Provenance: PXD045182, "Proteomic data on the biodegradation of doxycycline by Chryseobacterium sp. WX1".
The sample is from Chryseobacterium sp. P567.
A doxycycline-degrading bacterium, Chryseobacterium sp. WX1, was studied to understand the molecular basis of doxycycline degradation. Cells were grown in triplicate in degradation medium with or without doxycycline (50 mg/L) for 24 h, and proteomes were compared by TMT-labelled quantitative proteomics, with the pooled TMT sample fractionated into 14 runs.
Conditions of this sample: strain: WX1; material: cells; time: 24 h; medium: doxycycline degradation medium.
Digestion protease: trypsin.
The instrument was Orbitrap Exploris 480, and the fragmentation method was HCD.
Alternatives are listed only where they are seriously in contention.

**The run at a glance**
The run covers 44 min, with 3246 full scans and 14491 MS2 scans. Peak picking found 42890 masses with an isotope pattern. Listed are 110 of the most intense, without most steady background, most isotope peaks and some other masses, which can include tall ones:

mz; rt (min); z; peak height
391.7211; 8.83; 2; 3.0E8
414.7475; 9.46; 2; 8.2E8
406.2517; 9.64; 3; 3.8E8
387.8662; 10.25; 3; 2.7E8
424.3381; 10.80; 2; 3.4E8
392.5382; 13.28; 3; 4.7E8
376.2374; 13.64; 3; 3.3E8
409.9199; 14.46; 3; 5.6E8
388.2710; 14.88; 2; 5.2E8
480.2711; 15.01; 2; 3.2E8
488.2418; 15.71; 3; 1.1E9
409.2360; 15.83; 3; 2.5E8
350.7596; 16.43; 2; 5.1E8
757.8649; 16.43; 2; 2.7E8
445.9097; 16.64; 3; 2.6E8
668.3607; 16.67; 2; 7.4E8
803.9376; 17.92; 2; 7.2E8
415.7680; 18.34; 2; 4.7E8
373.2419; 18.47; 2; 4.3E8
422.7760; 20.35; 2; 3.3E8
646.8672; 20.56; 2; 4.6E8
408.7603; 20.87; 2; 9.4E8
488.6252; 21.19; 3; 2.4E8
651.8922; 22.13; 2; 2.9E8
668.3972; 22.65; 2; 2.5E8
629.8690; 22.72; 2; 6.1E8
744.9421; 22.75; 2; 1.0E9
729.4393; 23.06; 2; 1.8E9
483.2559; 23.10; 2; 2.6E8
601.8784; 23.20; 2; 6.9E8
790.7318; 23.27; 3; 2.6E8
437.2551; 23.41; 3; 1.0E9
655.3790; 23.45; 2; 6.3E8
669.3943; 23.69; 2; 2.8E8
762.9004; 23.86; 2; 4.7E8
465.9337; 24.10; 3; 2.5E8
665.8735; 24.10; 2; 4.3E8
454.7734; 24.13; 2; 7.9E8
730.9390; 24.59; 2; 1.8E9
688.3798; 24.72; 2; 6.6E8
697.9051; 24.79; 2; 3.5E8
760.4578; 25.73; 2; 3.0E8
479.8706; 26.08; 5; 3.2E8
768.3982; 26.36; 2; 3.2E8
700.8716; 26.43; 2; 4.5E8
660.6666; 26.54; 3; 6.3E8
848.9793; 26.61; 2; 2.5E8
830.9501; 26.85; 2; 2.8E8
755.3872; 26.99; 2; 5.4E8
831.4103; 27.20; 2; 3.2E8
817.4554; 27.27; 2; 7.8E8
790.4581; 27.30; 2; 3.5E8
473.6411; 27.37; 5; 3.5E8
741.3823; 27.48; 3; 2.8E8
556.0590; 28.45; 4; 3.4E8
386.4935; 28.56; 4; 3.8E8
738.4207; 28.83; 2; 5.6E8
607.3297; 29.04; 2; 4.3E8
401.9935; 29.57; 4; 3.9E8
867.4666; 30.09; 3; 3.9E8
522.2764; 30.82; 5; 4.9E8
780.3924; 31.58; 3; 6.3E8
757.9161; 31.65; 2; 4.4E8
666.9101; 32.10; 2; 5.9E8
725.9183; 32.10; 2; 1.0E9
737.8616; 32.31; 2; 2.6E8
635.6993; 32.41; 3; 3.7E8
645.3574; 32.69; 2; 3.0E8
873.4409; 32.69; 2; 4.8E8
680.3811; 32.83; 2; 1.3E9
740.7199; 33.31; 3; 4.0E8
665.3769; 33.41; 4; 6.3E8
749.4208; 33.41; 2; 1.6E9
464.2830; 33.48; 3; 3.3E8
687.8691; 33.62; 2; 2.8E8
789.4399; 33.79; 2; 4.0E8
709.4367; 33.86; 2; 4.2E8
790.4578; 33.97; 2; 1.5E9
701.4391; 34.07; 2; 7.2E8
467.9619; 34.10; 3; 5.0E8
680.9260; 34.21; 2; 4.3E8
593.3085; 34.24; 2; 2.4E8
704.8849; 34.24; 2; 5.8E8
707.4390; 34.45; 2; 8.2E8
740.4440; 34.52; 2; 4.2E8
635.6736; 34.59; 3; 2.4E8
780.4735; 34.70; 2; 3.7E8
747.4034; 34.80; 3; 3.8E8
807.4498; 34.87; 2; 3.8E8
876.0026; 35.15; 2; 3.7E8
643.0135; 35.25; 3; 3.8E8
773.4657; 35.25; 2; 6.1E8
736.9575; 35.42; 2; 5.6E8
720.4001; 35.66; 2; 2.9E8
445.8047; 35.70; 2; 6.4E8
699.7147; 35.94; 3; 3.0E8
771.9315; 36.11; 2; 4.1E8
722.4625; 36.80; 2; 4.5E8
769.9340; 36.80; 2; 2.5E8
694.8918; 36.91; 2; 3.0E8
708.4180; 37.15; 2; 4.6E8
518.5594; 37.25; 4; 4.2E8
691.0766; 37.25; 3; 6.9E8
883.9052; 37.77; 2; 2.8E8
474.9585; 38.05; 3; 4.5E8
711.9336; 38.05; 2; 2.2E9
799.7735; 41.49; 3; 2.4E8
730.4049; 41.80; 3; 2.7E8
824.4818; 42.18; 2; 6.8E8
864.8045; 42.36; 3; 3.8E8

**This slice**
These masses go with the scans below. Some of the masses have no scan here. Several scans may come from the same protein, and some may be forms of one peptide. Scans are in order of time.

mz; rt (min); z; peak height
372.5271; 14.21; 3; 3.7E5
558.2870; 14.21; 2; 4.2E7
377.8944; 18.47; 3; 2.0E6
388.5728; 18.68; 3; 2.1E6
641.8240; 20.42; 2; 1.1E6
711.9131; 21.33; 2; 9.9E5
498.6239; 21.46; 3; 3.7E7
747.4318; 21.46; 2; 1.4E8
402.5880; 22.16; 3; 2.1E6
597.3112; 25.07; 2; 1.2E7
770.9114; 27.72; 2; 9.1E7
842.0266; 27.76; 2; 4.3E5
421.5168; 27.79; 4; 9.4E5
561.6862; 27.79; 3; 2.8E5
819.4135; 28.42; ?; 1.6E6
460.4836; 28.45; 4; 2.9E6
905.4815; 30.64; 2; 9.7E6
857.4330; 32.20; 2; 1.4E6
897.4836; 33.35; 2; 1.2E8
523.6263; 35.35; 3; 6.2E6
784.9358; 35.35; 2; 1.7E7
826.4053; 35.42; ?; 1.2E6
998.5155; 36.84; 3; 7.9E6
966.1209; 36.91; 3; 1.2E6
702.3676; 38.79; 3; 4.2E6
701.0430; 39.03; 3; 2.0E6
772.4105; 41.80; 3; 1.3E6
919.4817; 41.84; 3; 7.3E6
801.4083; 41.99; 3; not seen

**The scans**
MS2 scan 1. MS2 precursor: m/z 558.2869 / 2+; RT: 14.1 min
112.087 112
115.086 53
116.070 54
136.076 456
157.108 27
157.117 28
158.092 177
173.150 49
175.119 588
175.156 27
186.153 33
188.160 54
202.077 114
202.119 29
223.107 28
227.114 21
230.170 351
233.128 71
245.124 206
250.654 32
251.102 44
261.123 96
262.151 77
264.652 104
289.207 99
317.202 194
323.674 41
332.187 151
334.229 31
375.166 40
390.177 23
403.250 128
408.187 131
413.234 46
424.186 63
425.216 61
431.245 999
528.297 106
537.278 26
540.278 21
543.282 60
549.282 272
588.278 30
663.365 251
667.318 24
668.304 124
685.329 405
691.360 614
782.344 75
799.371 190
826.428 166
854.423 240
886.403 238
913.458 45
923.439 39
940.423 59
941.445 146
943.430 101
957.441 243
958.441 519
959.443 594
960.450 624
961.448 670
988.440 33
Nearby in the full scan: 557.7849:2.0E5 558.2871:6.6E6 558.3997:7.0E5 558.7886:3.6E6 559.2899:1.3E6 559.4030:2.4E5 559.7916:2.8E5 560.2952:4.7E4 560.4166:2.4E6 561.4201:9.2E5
Sequence: [TMT6plex]-SNPYYSR
Est. probability: 99%
Protein: peptide-methionine (R)-S-oxide reductase (msrB, A0A411DRI3, Chryseobacterium indologenes)
What each peak is:
- immonium R-17, 112.087
- immonium Y, 136.076
- y1-18, 157.108
- y1-17, 158.092
- y1, 175.119
- internal YS-28, 223.107
- intact tag, 230.170
- internal PY-28, 233.128
- y2-17, 245.124
- internal YS, 251.102
- internal PY, 261.123
- y2, 262.151
- a1, 289.207
- b1, 317.202
- internal NPY, 375.166
- a2, 403.250
- y3-17, 408.187
- b2-18, 413.234
- internal PYY, 424.186
- y3, 425.216
- b2, 431.245
- b3, 528.297
- precursor-18^2+, 549.282
- y4, 588.278
- a4, 663.365
- y5-18, 667.318
- y5-17, 668.304
- y5, 685.329
- b4, 691.360
- y6-17, 782.344
- y6, 799.371
- a5, 826.428
- b5, 854.423
- b6-18, 923.439

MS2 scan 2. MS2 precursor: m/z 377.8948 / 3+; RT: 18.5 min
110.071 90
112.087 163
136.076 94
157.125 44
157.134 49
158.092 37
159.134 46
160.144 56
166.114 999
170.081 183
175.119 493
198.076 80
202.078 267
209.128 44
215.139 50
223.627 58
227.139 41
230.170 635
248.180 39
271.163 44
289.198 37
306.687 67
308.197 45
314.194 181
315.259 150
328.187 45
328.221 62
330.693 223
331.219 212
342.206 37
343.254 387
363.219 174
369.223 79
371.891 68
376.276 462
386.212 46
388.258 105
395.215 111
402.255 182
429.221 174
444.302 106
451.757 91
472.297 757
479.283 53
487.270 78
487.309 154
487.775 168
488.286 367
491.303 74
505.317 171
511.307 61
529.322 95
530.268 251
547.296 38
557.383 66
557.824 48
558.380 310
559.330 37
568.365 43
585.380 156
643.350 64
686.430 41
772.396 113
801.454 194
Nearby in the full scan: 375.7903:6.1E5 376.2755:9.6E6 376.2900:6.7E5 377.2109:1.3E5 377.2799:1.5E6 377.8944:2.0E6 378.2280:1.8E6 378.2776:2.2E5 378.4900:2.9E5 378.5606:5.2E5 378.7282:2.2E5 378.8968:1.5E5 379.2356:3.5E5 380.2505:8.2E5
Sequence: [TMT6plex]-IELTDRR
Est. probability: 99%
Protein: Type VI secretion system baseplate subunit TssK (EU348_11190, A0A411DMX4, Chryseobacterium indologenes)
What each peak is:
- immonium R-17, 112.087
- y1-17, 158.092
- y2^2+, 166.114
- y1, 175.119
- internal LT, 215.139
- y3^2+, 223.627
- intact tag, 230.170
- y2-17, 314.194
- a1, 315.259
- y5^2+, 330.693
- y2, 331.219
- b1, 343.254
- precursor-18^3+, 371.891
- y6-18^2+, 386.212
- y6^2+, 395.215
- y3-17, 429.221
- a2, 444.302
- b2, 472.297
- b6^2+, 479.283
- y4-17, 530.268
- y4, 547.296
- a3, 557.383
- b3, 585.380
- y5-17, 643.350
- b4, 686.430
- y6-17, 772.396
- b5, 801.454

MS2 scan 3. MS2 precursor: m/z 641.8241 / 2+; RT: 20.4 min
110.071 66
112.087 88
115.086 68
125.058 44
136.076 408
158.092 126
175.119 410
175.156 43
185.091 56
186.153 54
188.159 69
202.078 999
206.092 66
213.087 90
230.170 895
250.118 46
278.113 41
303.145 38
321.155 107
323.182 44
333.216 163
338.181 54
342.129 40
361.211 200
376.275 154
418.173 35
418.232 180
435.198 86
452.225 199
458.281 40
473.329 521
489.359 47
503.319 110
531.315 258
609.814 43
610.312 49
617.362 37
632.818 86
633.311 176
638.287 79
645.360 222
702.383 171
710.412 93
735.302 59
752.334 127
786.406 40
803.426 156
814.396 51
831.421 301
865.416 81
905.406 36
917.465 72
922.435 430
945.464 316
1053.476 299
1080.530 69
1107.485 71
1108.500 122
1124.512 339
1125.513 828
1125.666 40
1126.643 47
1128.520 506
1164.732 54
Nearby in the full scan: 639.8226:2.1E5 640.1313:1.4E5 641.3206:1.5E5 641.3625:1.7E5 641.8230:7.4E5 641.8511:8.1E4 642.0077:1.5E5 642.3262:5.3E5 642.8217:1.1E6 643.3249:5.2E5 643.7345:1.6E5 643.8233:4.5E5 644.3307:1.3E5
Sequence: [TMT6plex]-MGLNGENYR
Est. probability: 99%
Protein: YigZ family protein (EU348_14230, A0A411DPP1, Chryseobacterium indologenes)
What each peak is:
- immonium R-17, 112.087
- immonium Y, 136.076
- y1-17, 158.092
- y1, 175.119
- intact tag, 230.170
- internal NY-28, 250.118
- internal NY, 278.113
- y2-17, 321.155
- a1, 333.216
- y2, 338.181
- b1, 361.211
- b2, 418.232
- y3-17, 435.198
- y3, 452.225
- a3, 503.319
- b3, 531.315
- a4, 617.362
- precursor-18^2+, 632.818
- precursor-17^2+, 633.311
- y5, 638.287
- b4, 645.360
- b5, 702.383
- y6-17, 735.302
- y6, 752.334
- a6, 803.426
- b6-17, 814.396
- b6, 831.421
- y7, 865.416
- y8-17, 905.406
- a7, 917.465
- y8, 922.435
- b7, 945.464

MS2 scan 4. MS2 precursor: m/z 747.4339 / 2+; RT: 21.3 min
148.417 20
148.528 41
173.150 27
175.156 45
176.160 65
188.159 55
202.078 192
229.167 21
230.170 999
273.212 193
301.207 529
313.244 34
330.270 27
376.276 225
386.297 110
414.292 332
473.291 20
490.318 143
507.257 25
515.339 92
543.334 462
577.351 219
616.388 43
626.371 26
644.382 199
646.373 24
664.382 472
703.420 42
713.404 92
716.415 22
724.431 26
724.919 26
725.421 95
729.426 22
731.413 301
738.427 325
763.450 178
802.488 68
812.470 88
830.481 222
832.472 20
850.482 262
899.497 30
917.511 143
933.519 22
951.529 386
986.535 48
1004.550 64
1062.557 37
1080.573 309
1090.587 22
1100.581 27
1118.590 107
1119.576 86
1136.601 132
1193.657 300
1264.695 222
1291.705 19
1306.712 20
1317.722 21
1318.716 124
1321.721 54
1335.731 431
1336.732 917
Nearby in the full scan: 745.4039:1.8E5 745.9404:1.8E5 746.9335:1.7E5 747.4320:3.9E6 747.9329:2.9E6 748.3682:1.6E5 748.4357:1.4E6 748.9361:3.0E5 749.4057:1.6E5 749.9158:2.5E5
Sequence: [TMT6plex]-ALETSVSSNK[TMT6plex]
Est. probability: 99%
Protein: S-adenosylmethionine:tRNA ribosyltransferase-isomerase (queA, A0A0N0ZZZ8, Chryseobacterium indologenes)
What each peak is:
- intact tag, 230.170
- a1, 273.212
- b1, 301.207
- y1, 376.276
- a2, 386.297
- b2, 414.292
- y2-17, 473.291
- y2, 490.318
- a3, 515.339
- b3, 543.334
- y3, 577.351
- a4, 616.388
- b4-18, 626.371
- b4, 644.382
- y4-18, 646.373
- y4, 664.382
- a5, 703.420
- b5-18, 713.404
- b5, 731.413
- precursor-18^2+, 738.427
- y5, 763.450
- a6, 802.488
- b6-18, 812.470
- b6, 830.481
- y6-18, 832.472
- y6, 850.482
- b7-18, 899.497
- b7, 917.511
- y7-18, 933.519
- y7, 951.529
- b8-18, 986.535
- b8, 1004.550
- y8-18, 1062.557
- y8, 1080.573
- a9, 1090.587
- b9-18, 1100.581
- b9, 1118.590
- y9, 1193.657

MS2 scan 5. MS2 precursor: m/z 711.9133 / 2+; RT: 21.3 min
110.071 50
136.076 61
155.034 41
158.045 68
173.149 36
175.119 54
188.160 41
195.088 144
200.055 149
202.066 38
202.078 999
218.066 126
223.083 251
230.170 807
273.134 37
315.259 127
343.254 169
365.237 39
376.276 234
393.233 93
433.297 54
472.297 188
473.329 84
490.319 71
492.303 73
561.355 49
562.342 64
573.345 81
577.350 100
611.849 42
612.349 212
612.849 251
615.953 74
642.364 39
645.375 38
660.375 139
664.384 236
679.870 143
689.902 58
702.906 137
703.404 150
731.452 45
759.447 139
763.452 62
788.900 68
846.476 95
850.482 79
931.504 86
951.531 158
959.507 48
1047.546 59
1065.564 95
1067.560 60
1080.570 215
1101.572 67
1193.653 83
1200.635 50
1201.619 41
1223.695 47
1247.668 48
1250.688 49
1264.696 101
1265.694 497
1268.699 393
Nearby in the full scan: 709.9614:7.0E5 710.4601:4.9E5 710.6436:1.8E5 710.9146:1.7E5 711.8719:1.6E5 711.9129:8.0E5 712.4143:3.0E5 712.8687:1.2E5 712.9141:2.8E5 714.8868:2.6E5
Compared with scan 4, the neutral mass is about 71.04 Da lighter. Shared peaks include that scan's y1, y2, y3, y4, y5, y6, y7 and y8. Shifted by that mass: that scan's b2 to 343.254 (b1 here), b3 to 472.297 (b2 here), b4 to 573.345 (b3 here), b5 to 660.375 (b4 here), b6 to 759.447 (b5 here).
Sequence: [TMT6plex]-LETSVSSNK[TMT6plex]
Est. probability: 99%
Protein: S-adenosylmethionine:tRNA ribosyltransferase-isomerase (queA, A0A0N0ZZZ8, Chryseobacterium indologenes)
What each peak is:
- intact tag, 230.170
- a1, 315.259
- b1, 343.254
- y1, 376.276
- b2, 472.297
- y2, 490.319
- b3, 573.345
- y3, 577.350
- b4-18, 642.364
- b4, 660.375
- y4, 664.384
- precursor-18^2+, 702.906
- precursor-17^2+, 703.404
- a5, 731.452
- b5, 759.447
- y5, 763.452
- b6, 846.476
- y6, 850.482
- y7, 951.531
- b8, 1047.546
- y8, 1080.570

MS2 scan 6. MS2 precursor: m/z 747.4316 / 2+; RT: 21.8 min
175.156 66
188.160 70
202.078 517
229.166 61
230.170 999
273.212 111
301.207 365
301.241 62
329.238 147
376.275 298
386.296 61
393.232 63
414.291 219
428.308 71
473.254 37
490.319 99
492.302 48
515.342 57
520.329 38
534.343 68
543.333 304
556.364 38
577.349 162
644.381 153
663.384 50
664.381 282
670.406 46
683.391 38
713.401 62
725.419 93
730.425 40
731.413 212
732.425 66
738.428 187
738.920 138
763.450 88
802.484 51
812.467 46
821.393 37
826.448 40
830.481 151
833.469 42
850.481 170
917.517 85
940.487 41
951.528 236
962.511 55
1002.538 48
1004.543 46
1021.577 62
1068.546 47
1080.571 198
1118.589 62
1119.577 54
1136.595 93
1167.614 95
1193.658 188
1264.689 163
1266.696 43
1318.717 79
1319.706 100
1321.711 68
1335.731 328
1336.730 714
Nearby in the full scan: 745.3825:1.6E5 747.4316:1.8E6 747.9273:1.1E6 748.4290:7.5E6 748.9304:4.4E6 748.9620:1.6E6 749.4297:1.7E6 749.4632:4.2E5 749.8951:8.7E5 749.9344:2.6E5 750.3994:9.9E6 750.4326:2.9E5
The same precursor as scan 4. Shared peaks include scan 4's y2, y3, y4, y5, y6, y7, y8 and y9.
Sequence: [TMT6plex]-ALETSVSSNK[TMT6plex]
Est. probability: 99%
Protein: S-adenosylmethionine:tRNA ribosyltransferase-isomerase (queA, A0A0N0ZZZ8, Chryseobacterium indologenes)
What each peak is:
- intact tag, 230.170
- a1, 273.212
- b1, 301.207
- y1, 376.275
- a2, 386.296
- b2, 414.291
- y2, 490.319
- a3, 515.342
- b3, 543.333
- y3, 577.349
- b4, 644.381
- y4, 664.381
- b5-18, 713.401
- b5, 731.413
- precursor-18^2+, 738.428
- precursor-17^2+, 738.920
- y5, 763.450
- a6, 802.484
- b6-18, 812.467
- b6, 830.481
- y6, 850.481
- b7, 917.517
- y7, 951.528
- b8, 1004.543
- y8, 1080.571
- b9, 1118.589
- y9, 1193.658

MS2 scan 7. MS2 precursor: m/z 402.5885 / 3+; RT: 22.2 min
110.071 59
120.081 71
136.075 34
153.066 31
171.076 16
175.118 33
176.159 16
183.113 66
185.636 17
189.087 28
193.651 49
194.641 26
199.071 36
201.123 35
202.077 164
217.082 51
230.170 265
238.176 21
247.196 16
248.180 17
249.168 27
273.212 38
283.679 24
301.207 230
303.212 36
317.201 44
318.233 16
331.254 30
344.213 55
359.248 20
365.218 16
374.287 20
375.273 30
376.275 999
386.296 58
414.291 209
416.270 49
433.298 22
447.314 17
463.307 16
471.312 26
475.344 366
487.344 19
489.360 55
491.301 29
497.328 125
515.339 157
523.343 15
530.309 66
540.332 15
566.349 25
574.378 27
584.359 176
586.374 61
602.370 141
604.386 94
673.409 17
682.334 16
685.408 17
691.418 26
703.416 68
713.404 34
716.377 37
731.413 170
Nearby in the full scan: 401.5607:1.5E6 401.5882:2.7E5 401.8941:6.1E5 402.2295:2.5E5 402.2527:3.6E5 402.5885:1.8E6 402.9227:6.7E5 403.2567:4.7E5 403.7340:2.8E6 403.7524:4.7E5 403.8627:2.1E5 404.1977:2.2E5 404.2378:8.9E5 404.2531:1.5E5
Sequence: [TMT6plex]-AITSEVK[TMT6plex]
Est. probability: 90%
Protein: GH3 auxin-responsive promoter family protein (CRDW_26170, A0ABN7CFY2, Chryseobacterium gambrini)
What each peak is:
- internal TS-18, 171.076
- internal TS, 189.087
- internal SE-18, 199.071
- internal SE, 217.082
- intact tag, 230.170
- y2^2+, 238.176
- a1, 273.212
- b1, 301.207
- y1-17, 359.248
- y1, 376.275
- a2, 386.296
- b2, 414.291
- y2, 475.344
- a3, 487.344
- b3-18, 497.328
- b3, 515.339
- a4, 574.378
- b4-18, 584.359
- y3-18, 586.374
- b4, 602.370
- y3, 604.386
- y4-18, 673.409
- y4, 691.418
- a5, 703.416
- b5-18, 713.404
- b5, 731.413

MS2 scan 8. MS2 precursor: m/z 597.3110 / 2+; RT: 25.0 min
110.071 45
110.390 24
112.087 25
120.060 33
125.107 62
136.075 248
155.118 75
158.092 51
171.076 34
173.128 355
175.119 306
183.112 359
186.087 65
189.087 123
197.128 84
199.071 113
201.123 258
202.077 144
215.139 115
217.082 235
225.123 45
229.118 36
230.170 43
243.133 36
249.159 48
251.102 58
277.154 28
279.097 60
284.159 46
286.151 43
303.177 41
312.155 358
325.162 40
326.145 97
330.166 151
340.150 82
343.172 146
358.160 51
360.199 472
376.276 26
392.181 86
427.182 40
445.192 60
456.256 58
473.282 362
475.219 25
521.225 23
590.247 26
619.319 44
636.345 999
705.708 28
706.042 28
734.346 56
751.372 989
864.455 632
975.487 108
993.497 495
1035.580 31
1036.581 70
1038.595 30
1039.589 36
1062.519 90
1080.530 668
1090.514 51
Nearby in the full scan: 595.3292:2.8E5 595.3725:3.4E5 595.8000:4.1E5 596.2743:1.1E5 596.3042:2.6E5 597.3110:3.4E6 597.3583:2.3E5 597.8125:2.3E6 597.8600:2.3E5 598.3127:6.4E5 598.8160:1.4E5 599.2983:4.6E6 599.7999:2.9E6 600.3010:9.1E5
Sequence: LSELDYIGQR
Est. probability: 99%
Protein: Type VI secretion system baseplate subunit TssK (EU348_11190, A0A411DMX4, Chryseobacterium indologenes)
What each peak is:
- immonium R-17, 112.087
- immonium Y, 136.075
- y1-17, 158.092
- a2, 173.128
- y1, 175.119
- b2-18, 183.112
- internal GQ, 186.087
- internal SE-28, 189.087
- internal SE-18, 199.071
- b2, 201.123
- internal EL-28, 215.139
- internal SE, 217.082
- internal EL-18, 225.123
- internal LD, 229.118
- internal EL, 243.133
- internal YI-28, 249.159
- internal DY-28, 251.102
- internal YI, 277.154
- internal DY, 279.097
- y2-17, 286.151
- y2, 303.177
- b3-18, 312.155
- b3, 330.166
- internal ELD-18, 340.150
- y3-17, 343.172
- internal ELD, 358.160
- y3, 360.199
- internal LDY, 392.181
- internal SELD, 445.192
- y4-17, 456.256
- y4, 473.282
- internal ELDY, 521.225
- y5-17, 619.319
- y5, 636.345
- y6-17, 734.346
- y6, 751.372
- y7, 864.455
- y8-18, 975.487
- y8, 993.497
- y9-18, 1062.519
- y9, 1080.530

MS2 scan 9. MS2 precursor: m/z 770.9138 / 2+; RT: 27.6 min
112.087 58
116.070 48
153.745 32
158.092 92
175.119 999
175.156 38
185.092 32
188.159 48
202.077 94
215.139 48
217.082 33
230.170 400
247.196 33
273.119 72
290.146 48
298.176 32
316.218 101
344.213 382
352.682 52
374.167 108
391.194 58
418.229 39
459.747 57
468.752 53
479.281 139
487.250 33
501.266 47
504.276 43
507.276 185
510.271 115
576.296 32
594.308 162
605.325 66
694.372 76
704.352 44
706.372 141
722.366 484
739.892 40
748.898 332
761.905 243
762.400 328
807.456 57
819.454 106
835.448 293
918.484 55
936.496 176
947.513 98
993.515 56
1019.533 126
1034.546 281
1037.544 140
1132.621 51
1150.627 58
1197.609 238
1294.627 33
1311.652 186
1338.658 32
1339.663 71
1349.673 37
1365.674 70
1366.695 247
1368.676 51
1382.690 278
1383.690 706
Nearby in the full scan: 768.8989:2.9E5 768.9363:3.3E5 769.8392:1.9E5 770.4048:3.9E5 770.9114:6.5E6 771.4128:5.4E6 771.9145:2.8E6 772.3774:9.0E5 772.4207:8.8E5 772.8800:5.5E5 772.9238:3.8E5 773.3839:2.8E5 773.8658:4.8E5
Sequence: [TMT6plex]-NYSQITTLTDR
Est. probability: 99%
Protein: NADH-quinone oxidoreductase subunit D (nuoD, A0A1Z3W852, Chryseobacterium indologenes)
What each peak is:
- immonium R-17, 112.087
- y1-17, 158.092
- y1, 175.119
- internal IT, 215.139
- internal TD, 217.082
- intact tag, 230.170
- y2-17, 273.119
- y2, 290.146
- a1, 316.218
- b1, 344.213
- y3-17, 374.167
- y3, 391.194
- a2, 479.281
- y4-17, 487.250
- y4, 504.276
- b2, 507.276
- b3-18, 576.296
- b3, 594.308
- y5, 605.325
- a4, 694.372
- b4-18, 704.352
- y6, 706.372
- b4, 722.366
- precursor-18^2+, 761.905
- precursor-17^2+, 762.400
- a5, 807.456
- y7, 819.454
- b5, 835.448
- b6-18, 918.484
- b6, 936.496
- y8, 947.513
- b7-18, 1019.533
- y9, 1034.546
- b7, 1037.544
- b8-18, 1132.621
- b8, 1150.627
- y10, 1197.609
- b10-17, 1349.673
- b10, 1366.695

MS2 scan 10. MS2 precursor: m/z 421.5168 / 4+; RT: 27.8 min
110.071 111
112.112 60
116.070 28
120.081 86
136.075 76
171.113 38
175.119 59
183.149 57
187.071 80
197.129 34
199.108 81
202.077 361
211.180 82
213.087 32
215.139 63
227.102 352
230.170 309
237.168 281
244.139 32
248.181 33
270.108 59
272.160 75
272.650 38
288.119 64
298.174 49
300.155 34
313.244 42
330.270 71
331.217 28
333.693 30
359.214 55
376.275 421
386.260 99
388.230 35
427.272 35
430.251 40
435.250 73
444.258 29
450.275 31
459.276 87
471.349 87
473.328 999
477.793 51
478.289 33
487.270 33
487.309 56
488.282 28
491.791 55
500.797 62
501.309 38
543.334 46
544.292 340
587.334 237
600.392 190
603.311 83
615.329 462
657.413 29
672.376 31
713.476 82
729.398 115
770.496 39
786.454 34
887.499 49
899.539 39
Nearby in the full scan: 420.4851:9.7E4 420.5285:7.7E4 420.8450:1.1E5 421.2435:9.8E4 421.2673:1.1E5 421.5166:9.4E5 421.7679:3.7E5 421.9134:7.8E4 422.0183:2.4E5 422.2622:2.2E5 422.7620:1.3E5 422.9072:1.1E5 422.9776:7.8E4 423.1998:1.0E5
Sequence: LK[TMT6plex]ELGETPLPK[TMT6plex]
Est. probability: 99%
Protein: S-adenosylmethionine:tRNA ribosyltransferase-isomerase (queA, A0A0N0ZZZ8, Chryseobacterium indologenes)
What each peak is:
- intact tag, 230.170
- y2^2+, 237.168
- internal GET-18, 270.108
- internal GET, 288.119
- internal ELG, 300.155
- y1, 376.275
- b6^2+, 450.275
- b2, 471.349
- y2, 473.328
- b7-18^2+, 491.791
- b7^2+, 500.797
- b3, 600.392
- internal K[TMT6plex]ELG, 657.413
- b4, 713.476
- b5, 770.496
- b6, 899.539

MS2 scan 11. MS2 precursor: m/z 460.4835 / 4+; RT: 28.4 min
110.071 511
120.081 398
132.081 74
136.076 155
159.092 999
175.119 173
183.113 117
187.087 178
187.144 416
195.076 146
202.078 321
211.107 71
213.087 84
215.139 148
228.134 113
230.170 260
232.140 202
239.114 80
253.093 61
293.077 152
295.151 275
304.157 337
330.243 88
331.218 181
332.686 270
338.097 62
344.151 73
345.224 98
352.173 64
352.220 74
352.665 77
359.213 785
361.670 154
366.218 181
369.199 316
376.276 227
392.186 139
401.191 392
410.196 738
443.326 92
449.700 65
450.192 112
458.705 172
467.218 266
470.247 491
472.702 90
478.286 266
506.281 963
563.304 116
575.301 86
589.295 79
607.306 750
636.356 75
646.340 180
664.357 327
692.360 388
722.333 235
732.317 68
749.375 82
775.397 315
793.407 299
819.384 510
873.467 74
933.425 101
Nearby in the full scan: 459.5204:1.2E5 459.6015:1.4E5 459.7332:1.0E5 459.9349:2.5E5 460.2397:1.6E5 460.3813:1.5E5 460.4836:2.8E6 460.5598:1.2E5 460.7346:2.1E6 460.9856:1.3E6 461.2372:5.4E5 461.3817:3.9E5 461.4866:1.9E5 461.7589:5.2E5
Sequence: [TMT6plex]-EFWTLNPDHTHGR
Est. probability: 99%
Protein: dTDP-glucose 4,6-dehydratase (AOB46_07635, A0A0N1KS42, Chryseobacterium indologenes)
What each peak is:
- immonium H, 110.071
- immonium F, 120.081
- immonium W, 159.092
- y1, 175.119
- internal TL-28, 187.144
- internal PD, 213.087
- internal TL, 215.139
- internal LN, 228.134
- intact tag, 230.170
- y2, 232.140
- internal HT, 239.114
- internal DH, 253.093
- y5-18^2+, 295.151
- y5^2+, 304.157
- a1, 331.218
- y3-17, 352.173
- y6-18^2+, 352.665
- b1, 359.213
- y6^2+, 361.670
- y3, 369.199
- y7-18^2+, 401.191
- y7^2+, 410.196
- y8-17^2+, 458.705
- y8^2+, 467.218
- y4, 470.247
- a2, 478.286
- b2, 506.281
- y5-18, 589.295
- y5, 607.306
- b3, 692.360
- y6, 722.333
- b4-18, 775.397
- b4, 793.407
- y7, 819.384
- y8, 933.425

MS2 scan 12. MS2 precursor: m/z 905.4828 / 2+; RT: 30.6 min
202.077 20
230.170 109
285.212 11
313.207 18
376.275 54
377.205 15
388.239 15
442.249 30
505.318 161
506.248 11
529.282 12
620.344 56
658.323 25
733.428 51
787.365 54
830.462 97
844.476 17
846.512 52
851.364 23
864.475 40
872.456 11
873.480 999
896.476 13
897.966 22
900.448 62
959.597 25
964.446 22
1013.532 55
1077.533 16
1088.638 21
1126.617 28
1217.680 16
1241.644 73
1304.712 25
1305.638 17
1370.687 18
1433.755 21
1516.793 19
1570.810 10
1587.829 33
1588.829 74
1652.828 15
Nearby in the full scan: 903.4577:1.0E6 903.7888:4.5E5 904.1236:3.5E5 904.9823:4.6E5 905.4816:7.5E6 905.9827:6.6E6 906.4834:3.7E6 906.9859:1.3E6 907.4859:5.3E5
Sequence: [TMT6plex]-M[Oxidation]ESEEIIIDEK[TMT6plex]
Est. probability: 99%
Protein: S-adenosylmethionine:tRNA ribosyltransferase-isomerase (queA, A0A0N0ZZZ8, Chryseobacterium indologenes)
What each peak is:
- intact tag, 230.170
- y1, 376.275
- b1, 377.205
- b2-64, 442.249
- y2, 505.318
- b2, 506.248
- b3-64, 529.282
- y3, 620.344
- b4-64, 658.323
- y4, 733.428
- b5-64, 787.365
- y5, 846.512
- b5, 851.364
- precursor-64^2+, 873.480
- precursor-18^2+, 896.476
- b6-64, 900.448
- y6, 959.597
- b6, 964.446
- b7-64, 1013.532
- b7, 1077.533
- y7, 1088.638
- b8-64, 1126.617
- y8, 1217.680
- b9-64, 1241.644
- y9, 1304.712
- b9, 1305.638
- b10-64, 1370.687
- y10, 1433.755

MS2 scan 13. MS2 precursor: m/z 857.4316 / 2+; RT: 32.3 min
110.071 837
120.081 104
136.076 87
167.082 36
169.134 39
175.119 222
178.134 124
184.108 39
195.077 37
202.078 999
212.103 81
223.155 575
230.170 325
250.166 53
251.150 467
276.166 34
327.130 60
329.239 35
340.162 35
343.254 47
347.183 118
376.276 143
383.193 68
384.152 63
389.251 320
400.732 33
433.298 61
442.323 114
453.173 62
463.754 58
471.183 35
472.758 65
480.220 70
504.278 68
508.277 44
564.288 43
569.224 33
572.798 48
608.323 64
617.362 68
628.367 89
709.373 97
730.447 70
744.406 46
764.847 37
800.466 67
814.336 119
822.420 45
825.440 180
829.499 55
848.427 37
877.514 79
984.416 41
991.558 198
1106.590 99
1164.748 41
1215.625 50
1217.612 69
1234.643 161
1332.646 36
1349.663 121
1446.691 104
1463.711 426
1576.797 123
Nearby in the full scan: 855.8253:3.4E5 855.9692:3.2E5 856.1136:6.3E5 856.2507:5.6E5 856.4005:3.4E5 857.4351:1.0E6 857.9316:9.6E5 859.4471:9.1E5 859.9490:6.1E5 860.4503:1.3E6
Sequence: HLNDQDNFLIDTIR
Est. probability: 99%
Protein: Type VI secretion system baseplate subunit TssK (EU348_11190, A0A411DMX4, Chryseobacterium indologenes)
What each peak is:
- immonium H, 110.071
- immonium F, 120.081
- y1, 175.119
- a2, 223.155
- b2, 251.150
- b3-18, 347.183
- y3, 389.251
- b4, 480.220
- y4, 504.278
- y5, 617.362
- y6, 730.447
- precursor-18^2+, 848.427
- y7, 877.514
- b8, 984.416
- y8, 991.558
- y9, 1106.590
- y10-17, 1217.612
- y10, 1234.643
- y11-17, 1332.646
- y11, 1349.663
- y12-17, 1446.691
- y12, 1463.711
- y13, 1576.797

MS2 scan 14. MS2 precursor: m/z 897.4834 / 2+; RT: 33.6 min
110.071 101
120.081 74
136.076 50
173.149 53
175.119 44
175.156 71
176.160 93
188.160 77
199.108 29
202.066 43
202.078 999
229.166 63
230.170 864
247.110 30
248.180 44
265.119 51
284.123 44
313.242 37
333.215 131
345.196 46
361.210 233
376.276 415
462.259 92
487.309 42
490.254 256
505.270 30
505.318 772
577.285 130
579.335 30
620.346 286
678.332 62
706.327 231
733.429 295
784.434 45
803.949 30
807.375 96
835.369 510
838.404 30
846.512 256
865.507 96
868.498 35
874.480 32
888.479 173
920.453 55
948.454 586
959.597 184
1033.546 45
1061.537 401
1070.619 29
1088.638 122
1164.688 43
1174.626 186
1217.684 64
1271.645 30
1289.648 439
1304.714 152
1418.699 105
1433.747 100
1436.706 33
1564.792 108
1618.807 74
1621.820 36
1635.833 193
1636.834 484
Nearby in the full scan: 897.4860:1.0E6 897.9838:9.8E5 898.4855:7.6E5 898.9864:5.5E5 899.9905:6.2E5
Relative to scan 12, this peptide measures about 16.00 Da lighter. The peaks in common include scan 12's y3, y4, y5, y6, y7, y8, y9 and y10. Shifted by that mass: scan 12's b1 to 361.210, b2 to 490.254, b5 to 835.369, b6 to 948.454, b7 to 1061.537.
Sequence: [TMT6plex]-MESEEIIIDEK[TMT6plex]
Est. probability: 99%
Protein: S-adenosylmethionine:tRNA ribosyltransferase-isomerase (queA, A0A0N0ZZZ8, Chryseobacterium indologenes)
What each peak is:
- intact tag, 230.170
- a1, 333.215
- b1, 361.210
- y1, 376.276
- a2, 462.259
- y2-18, 487.309
- b2, 490.254
- y2, 505.318
- b3, 577.285
- y3, 620.346
- a4, 678.332
- b4, 706.327
- y4, 733.429
- a5, 807.375
- b5, 835.369
- y5, 846.512
- precursor-18^2+, 888.479
- a6, 920.453
- b6, 948.454
- y6, 959.597
- a7, 1033.546
- b7, 1061.537
- y7-18, 1070.619
- y7, 1088.638
- b8, 1174.626
- y8, 1217.684
- b9-18, 1271.645
- b9, 1289.648
- y9, 1304.714
- b10, 1418.699
- y10, 1433.747

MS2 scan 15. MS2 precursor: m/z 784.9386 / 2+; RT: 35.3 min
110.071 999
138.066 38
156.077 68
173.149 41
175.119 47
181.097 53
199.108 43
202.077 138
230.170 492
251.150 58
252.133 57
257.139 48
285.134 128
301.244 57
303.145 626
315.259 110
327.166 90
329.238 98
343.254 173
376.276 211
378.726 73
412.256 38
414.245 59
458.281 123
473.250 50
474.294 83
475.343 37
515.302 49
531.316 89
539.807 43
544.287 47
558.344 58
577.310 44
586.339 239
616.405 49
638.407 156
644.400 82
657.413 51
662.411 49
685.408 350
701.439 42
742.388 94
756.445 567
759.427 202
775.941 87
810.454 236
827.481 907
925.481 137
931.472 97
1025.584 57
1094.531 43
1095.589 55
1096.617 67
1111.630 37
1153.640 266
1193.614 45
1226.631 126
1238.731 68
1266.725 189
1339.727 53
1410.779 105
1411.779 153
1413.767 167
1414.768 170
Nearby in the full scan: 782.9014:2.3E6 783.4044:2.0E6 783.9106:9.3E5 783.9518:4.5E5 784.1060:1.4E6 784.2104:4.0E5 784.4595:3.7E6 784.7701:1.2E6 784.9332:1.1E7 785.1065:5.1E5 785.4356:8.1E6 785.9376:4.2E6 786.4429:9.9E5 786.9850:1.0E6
Sequence: [TMT6plex]-VEGAVAAPTAGLHF
Est. probability: 99%
Protein: S-adenosylmethionine:tRNA ribosyltransferase-isomerase (queA, A0A0N0ZZZ8, Chryseobacterium indologenes)
What each peak is:
- immonium H, 110.071
- internal PT-18, 181.097
- internal PT, 199.108
- intact tag, 230.170
- internal LH, 251.150
- y2-18, 285.134
- a1, 301.244
- y2, 303.145
- internal PTAG, 327.166
- b1, 329.238
- b2, 458.281
- y4, 473.250
- b3, 515.302
- y5, 544.287
- a4, 558.344
- internal PTAGLH, 577.310
- b4, 586.339
- a5, 657.413
- b5, 685.408
- y7, 742.388
- b6, 756.445
- b7, 827.481
- b9, 1025.584
- b10, 1096.617
- b11, 1153.640
- a12, 1238.731
- b12, 1266.725

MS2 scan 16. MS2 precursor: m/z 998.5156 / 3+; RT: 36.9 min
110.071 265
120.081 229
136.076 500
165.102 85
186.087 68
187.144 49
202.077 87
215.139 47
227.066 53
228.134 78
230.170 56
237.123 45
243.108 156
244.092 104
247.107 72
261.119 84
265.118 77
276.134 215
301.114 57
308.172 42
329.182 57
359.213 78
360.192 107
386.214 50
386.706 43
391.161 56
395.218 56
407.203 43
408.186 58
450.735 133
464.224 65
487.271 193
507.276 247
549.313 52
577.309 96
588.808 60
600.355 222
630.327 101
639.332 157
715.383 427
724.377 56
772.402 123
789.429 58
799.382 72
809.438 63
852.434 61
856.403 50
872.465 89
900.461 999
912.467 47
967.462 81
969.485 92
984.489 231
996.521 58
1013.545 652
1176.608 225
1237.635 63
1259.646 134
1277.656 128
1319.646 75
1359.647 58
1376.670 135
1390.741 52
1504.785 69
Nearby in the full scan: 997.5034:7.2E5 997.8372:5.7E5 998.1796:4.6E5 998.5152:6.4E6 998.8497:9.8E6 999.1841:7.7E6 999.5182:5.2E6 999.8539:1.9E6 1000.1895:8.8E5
Sequence: [TMT6plex]-EQIDGQLYTLNLGPTHPATHGIFQN
Est. probability: 99%
Protein: NADH-quinone oxidoreductase subunit D (nuoD, A0A1Z3W852, Chryseobacterium indologenes)
What each peak is:
- immonium H, 110.071
- immonium F, 120.081
- immonium Y, 136.076
- internal GQ, 186.087
- internal TL-28, 187.144
- internal TL, 215.139
- internal LN, 228.134
- intact tag, 230.170
- internal YT-28, 237.123
- y2-18, 243.108
- y2-17, 244.092
- internal YT-18, 247.107
- y2, 261.119
- internal YT, 265.118
- internal FQ, 276.134
- internal DGQ, 301.114
- internal HGI, 308.172
- internal TLN, 329.182
- b1, 359.213
- y3-17, 391.161
- internal THPA, 407.203
- y3, 408.186
- internal PATHG, 464.224
- b2, 487.271
- internal PATHGI, 577.309
- b3, 600.355
- b4, 715.383
- b5, 772.402
- a6, 872.465
- b6, 900.461
- y9-17, 967.462
- y9, 984.489
- b7-17, 996.521
- b7, 1013.545
- b8, 1176.608
- b9-18, 1259.646
- b9, 1277.656
- y12, 1319.646
- y13-17, 1359.647
- y13, 1376.670
- b10, 1390.741
- b11, 1504.785

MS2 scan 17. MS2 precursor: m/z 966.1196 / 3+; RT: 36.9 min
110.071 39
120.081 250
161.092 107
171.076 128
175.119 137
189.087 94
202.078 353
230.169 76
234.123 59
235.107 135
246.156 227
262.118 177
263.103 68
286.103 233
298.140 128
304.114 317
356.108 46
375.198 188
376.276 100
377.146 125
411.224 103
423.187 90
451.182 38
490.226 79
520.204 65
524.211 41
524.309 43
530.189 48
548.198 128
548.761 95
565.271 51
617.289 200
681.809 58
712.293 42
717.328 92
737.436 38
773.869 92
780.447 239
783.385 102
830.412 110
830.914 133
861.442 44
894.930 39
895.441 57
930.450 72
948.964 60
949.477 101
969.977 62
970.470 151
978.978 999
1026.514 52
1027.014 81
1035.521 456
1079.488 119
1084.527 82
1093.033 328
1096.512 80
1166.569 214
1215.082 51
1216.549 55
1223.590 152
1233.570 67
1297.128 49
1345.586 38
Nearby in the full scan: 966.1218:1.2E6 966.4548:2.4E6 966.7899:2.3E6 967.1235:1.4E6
Sequence: TSDFNFDLPAELLAEHPSEHRDEAR
Est. probability: 99%
Protein: S-adenosylmethionine:tRNA ribosyltransferase-isomerase (queA, A0A0N0ZZZ8, Chryseobacterium indologenes)
What each peak is:
- immonium H, 110.071
- immonium F, 120.081
- a2, 161.092
- b2-18, 171.076
- y1, 175.119
- b2, 189.087
- internal FN-28, 234.123
- internal DF-28, 235.107
- y2, 246.156
- internal FN, 262.118
- internal DF, 263.103
- b3-18, 286.103
- internal PAE, 298.140
- b3, 304.114
- y3, 375.198
- internal DFN, 377.146
- internal LPAE, 411.224
- a4, 423.187
- b4, 451.182
- y4, 490.226
- internal DFNF, 524.211
- internal PAELL, 524.309
- b5-17, 548.198
- y9^2+, 548.761
- y10^2+, 617.289
- y11^2+, 681.809
- b6, 712.293
- y12^2+, 717.328
- y13^2+, 773.869
- y6, 783.385
- y14^2+, 830.412
- y14^2+ iso1, 830.914
- y15^2+, 894.930
- y16^2+, 930.450
- y17-18^2+, 969.977
- y17-17^2+, 970.470
- y17^2+, 978.978
- y18-18^2+, 1026.514
- y18-17^2+, 1027.014
- y18^2+, 1035.521
- y9-17, 1079.488
- y19-17^2+, 1084.527
- y19^2+, 1093.033
- y9, 1096.512
- y20^2+, 1166.569
- y21-17^2+, 1215.082
- y10-17, 1216.549
- y21^2+, 1223.590
- y10, 1233.570
- y22^2+, 1297.128
- y11-17, 1345.586

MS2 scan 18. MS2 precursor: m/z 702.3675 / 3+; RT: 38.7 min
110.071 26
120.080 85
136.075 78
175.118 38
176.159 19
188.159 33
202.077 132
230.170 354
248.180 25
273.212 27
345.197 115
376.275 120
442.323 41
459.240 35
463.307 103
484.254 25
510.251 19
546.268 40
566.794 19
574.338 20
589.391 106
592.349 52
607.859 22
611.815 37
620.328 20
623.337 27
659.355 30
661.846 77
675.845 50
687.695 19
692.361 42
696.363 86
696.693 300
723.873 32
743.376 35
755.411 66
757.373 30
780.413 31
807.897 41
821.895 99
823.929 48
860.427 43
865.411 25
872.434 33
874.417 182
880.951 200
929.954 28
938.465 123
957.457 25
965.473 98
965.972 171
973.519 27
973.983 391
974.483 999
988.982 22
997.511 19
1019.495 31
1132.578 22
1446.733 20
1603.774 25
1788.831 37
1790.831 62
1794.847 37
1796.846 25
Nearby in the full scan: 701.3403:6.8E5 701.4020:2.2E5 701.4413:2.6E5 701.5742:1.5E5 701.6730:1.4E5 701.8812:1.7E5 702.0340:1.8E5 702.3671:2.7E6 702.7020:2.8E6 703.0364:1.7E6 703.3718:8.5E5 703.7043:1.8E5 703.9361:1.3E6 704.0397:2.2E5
Sequence: not identified

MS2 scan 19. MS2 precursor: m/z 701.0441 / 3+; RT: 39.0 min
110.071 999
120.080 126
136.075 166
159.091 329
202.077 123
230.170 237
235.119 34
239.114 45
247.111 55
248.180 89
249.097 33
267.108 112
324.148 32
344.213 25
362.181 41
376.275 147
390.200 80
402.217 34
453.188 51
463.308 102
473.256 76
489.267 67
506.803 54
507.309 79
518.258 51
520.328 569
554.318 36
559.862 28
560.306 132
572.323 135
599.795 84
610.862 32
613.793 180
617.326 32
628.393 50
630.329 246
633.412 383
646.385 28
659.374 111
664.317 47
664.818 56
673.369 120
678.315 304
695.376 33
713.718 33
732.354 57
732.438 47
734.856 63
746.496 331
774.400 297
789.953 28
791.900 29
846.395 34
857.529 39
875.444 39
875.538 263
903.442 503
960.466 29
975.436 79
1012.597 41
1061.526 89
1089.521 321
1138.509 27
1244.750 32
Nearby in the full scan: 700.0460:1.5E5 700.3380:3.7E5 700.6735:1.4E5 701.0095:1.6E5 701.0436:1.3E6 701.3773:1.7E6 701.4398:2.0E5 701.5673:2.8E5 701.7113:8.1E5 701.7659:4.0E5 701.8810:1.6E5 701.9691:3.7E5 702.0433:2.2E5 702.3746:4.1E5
Sequence: [TMT6plex]-C[Carbamidomethyl]VAVDEWHELLGSK[TMT6plex]
Est. probability: 99%
Protein: Ligase-associated DNA damage response DEXH box helicase (EU348_10645, A0A411DMN6, Chryseobacterium indologenes)
What each peak is:
- immonium H, 110.071
- immonium W, 159.091
- intact tag, 230.170
- internal HE-28, 239.114
- internal HE-18, 249.097
- internal HE, 267.108
- y1, 376.275
- b1, 390.200
- internal EWH, 453.188
- y2, 463.308
- b2, 489.267
- y7^2+, 506.803
- y3, 520.328
- b3, 560.306
- b8^2+, 613.793
- y4, 633.412
- b4, 659.374
- b9^2+, 678.315
- b10^2+, 734.856
- y5, 746.496
- b5, 774.400
- y6-18, 857.529
- a6, 875.444
- y6, 875.538
- b6, 903.442
- y7, 1012.597
- a7, 1061.526
- b7, 1089.521

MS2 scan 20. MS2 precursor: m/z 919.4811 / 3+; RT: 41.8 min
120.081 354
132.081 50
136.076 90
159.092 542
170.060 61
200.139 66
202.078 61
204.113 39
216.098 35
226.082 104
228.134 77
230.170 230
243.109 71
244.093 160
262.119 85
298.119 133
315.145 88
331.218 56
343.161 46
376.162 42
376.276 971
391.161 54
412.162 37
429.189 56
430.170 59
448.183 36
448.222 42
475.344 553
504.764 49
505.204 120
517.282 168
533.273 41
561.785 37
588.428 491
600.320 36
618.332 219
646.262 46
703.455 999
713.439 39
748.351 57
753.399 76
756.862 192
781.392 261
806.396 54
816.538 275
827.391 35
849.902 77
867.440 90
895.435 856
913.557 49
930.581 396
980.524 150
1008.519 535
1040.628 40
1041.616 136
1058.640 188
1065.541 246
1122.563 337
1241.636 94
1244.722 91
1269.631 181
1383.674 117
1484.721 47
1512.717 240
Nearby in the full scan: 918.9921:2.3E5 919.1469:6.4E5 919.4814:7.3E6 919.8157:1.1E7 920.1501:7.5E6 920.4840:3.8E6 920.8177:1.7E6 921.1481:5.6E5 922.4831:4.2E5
Sequence: [TMT6plex]-TGETYNIGGFNEWQNIDLVK[TMT6plex]
Est. probability: 99%
Protein: dTDP-glucose 4,6-dehydratase (AOB46_07635, A0A0N1KS42, Chryseobacterium indologenes)
What each peak is:
- immonium F, 120.081
- immonium Y, 136.076
- immonium W, 159.092
- internal NI-28, 200.139
- internal NE-28, 216.098
- internal NE-18, 226.082
- internal NI, 228.134
- intact tag, 230.170
- internal QN, 243.109
- internal NE, 244.093
- internal FN, 262.119
- internal WQ, 315.145
- b1, 331.218
- internal NID, 343.161
- internal GGFN, 376.162
- y1, 376.276
- internal FNE, 391.161
- internal NEW-18, 412.162
- internal WQN, 429.189
- internal NEW, 430.170
- internal GFNE, 448.183
- internal YNIG, 448.222
- y2, 475.344
- b3, 517.282
- y3, 588.428
- b4-18, 600.320
- b4, 618.332
- y4, 703.455
- a5, 753.399
- b5, 781.392
- y5, 816.538
- a6, 867.440
- b6, 895.435
- y6-17, 913.557
- y6, 930.581
- a7, 980.524
- b7, 1008.519
- y7-18, 1040.628
- y7-17, 1041.616
- y7, 1058.640
- b8, 1065.541
- b9, 1122.563
- a10, 1241.636
- y8, 1244.722
- b10, 1269.631
- b11, 1383.674
- a12, 1484.721
- b12, 1512.717

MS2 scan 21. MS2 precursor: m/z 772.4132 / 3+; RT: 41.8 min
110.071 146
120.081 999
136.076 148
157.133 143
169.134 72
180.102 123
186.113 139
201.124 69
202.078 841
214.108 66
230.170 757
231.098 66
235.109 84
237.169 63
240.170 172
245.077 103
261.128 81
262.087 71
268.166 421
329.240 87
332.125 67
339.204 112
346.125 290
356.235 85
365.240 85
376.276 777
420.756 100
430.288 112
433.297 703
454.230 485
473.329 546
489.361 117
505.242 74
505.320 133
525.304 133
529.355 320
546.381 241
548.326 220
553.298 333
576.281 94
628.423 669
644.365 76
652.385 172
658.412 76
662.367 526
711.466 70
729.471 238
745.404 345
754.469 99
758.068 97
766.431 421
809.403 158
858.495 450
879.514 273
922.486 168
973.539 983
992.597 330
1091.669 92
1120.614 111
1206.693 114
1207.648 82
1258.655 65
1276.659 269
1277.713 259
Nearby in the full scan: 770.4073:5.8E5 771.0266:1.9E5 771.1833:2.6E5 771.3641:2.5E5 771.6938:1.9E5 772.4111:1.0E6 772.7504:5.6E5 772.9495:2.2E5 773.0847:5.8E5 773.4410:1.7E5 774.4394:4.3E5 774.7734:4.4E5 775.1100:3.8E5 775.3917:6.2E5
Sequence: [TMT6plex]-VTVVTEDFSSVLM[Oxidation]NDGK[TMT6plex]
Est. probability: 99%
Protein: Hydrolase Nlp/P60 (EG352_12740, A0A1Z3W519, Chryseobacterium indologenes)
What each peak is:
- immonium F, 120.081
- internal TV, 201.124
- intact tag, 230.170
- internal TE, 231.098
- internal FS, 235.109
- internal ED, 245.077
- internal LM[Oxidation], 261.128
- internal M[Oxidation]N, 262.087
- b1, 329.240
- internal TED, 346.125
- y1, 376.276
- b2, 430.288
- y2, 433.297
- b3, 529.355
- y3, 548.326
- b4, 628.423
- y4, 662.367
- b5-18, 711.466
- b5, 729.471
- y5-64, 745.404
- y5, 809.403
- y6, 922.486
- b7, 973.539
- b8, 1120.614
- b9, 1207.648
- b10-18, 1276.659

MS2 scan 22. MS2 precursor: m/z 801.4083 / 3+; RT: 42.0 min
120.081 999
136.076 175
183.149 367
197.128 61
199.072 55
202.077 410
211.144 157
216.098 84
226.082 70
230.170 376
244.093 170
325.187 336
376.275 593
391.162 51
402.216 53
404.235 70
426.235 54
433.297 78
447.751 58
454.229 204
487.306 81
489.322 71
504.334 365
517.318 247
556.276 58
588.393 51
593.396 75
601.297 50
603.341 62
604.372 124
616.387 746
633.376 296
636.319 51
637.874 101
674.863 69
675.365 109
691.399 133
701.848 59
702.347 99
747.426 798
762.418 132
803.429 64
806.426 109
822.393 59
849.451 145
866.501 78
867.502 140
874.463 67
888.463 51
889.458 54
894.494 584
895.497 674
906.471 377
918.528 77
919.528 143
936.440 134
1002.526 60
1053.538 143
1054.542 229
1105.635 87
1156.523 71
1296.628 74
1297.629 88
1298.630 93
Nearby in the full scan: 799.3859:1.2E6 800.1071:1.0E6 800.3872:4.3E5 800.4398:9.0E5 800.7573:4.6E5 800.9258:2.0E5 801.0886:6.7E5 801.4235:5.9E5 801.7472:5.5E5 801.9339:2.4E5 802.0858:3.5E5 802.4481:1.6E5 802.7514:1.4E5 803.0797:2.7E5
Sequence: [TMT6plex]-SDFGWNYGVELVDSPMK[TMT6plex]
Est. probability: 90%
Protein: Thiol peroxidase (EU348_10235, A0A411DU13, Chryseobacterium indologenes)
What each peak is:
- immonium F, 120.081
- immonium Y, 136.076
- intact tag, 230.170
- y1, 376.275
- a2, 404.235
- y3, 604.372
- b4, 636.319
- y4, 691.399
- y5, 806.426
- b5, 822.393
- y6-17, 888.463
- b6, 936.440
- b8, 1156.523

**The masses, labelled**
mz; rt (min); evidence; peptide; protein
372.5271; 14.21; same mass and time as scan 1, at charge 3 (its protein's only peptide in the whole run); [TMT6plex]-SNPYYSR; msrB (rests on one peptide)
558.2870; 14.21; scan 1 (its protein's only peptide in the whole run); [TMT6plex]-SNPYYSR; msrB (rests on one peptide)
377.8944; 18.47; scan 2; [TMT6plex]-IELTDRR; Type VI secretion system baseplate subunit TssK (A0A411DMX4)
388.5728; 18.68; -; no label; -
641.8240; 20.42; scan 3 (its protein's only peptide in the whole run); [TMT6plex]-MGLNGENYR; YigZ family protein (A0A411DPP1) (rests on one peptide)
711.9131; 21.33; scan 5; [TMT6plex]-LETSVSSNK[TMT6plex]; queA
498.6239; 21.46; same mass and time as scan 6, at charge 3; [TMT6plex]-ALETSVSSNK[TMT6plex]; queA
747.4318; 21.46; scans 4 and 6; [TMT6plex]-ALETSVSSNK[TMT6plex]; queA
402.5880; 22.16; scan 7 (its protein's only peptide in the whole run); [TMT6plex]-AITSEVK[TMT6plex]; GH3 auxin-responsive promoter family protein (A0ABN7CFY2) (rests on one peptide)
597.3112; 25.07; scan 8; LSELDYIGQR; Type VI secretion system baseplate subunit TssK (A0A411DMX4)
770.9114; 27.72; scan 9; [TMT6plex]-NYSQITTLTDR; nuoD
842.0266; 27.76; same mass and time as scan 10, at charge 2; LK[TMT6plex]ELGETPLPK[TMT6plex]; queA
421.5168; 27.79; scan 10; LK[TMT6plex]ELGETPLPK[TMT6plex]; queA
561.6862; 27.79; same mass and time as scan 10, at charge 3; LK[TMT6plex]ELGETPLPK[TMT6plex]; queA
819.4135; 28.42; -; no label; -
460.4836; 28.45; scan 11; [TMT6plex]-EFWTLNPDHTHGR; dTDP-glucose 4,6-dehydratase (A0A0N1KS42)
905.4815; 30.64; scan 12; [TMT6plex]-M[Oxidation]ESEEIIIDEK[TMT6plex]; queA
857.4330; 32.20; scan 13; HLNDQDNFLIDTIR; Type VI secretion system baseplate subunit TssK (A0A411DMX4)
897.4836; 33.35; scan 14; [TMT6plex]-MESEEIIIDEK[TMT6plex]; queA
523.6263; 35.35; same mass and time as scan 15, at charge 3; [TMT6plex]-VEGAVAAPTAGLHF; queA
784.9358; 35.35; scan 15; [TMT6plex]-VEGAVAAPTAGLHF; queA
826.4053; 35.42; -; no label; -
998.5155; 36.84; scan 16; [TMT6plex]-EQIDGQLYTLNLGPTHPATHGIFQN; nuoD
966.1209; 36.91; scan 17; TSDFNFDLPAELLAEHPSEHRDEAR; queA
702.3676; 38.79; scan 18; no label; -
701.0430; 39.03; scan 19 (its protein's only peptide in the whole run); [TMT6plex]-C[Carbamidomethyl]VAVDEWHELLGSK[TMT6plex]; Ligase-associated DNA damage response DEXH box helicase (A0A411DMN6) (rests on one peptide)
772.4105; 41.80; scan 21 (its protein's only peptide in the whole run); [TMT6plex]-VTVVTEDFSSVLM[Oxidation]NDGK[TMT6plex]; Hydrolase Nlp/P60 (A0A1Z3W519) (rests on one peptide)
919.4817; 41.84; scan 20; [TMT6plex]-TGETYNIGGFNEWQNIDLVK[TMT6plex]; dTDP-glucose 4,6-dehydratase (A0A0N1KS42)
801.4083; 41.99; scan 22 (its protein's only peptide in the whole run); [TMT6plex]-SDFGWNYGVELVDSPMK[TMT6plex]; Thiol peroxidase (A0A411DU13) (rests on one peptide)

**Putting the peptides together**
- Scans 2, 8 and 13: 3 peptides of Type VI secretion system baseplate subunit TssK (EU348_11190, A0A411DMX4, Chryseobacterium indologenes). These scans cover residues 22-35, 89-95 and 345-354 of its 379 residues.
- Scans 4, 5, 6, 10, 12, 14, 15 and 17: 6 peptides of S-adenosylmethionine:tRNA ribosyltransferase-isomerase (queA, A0A0N0ZZZ8, Chryseobacterium indologenes). These scans cover residues 3-27, 148-158, 179-192, 232-242 and 267-276 of its 349 residues.
- Scans 9 and 16: 2 peptides of NADH-quinone oxidoreductase subunit D (nuoD, A0A1Z3W852, Chryseobacterium indologenes). These scans cover residues 17-41 and 72-82 of its 407 residues.
- Scans 11 and 20: 2 peptides of dTDP-glucose 4,6-dehydratase (AOB46_07635, A0A0N1KS42, Chryseobacterium indologenes). These scans cover residues 115-127 and 252-271 of its 359 residues.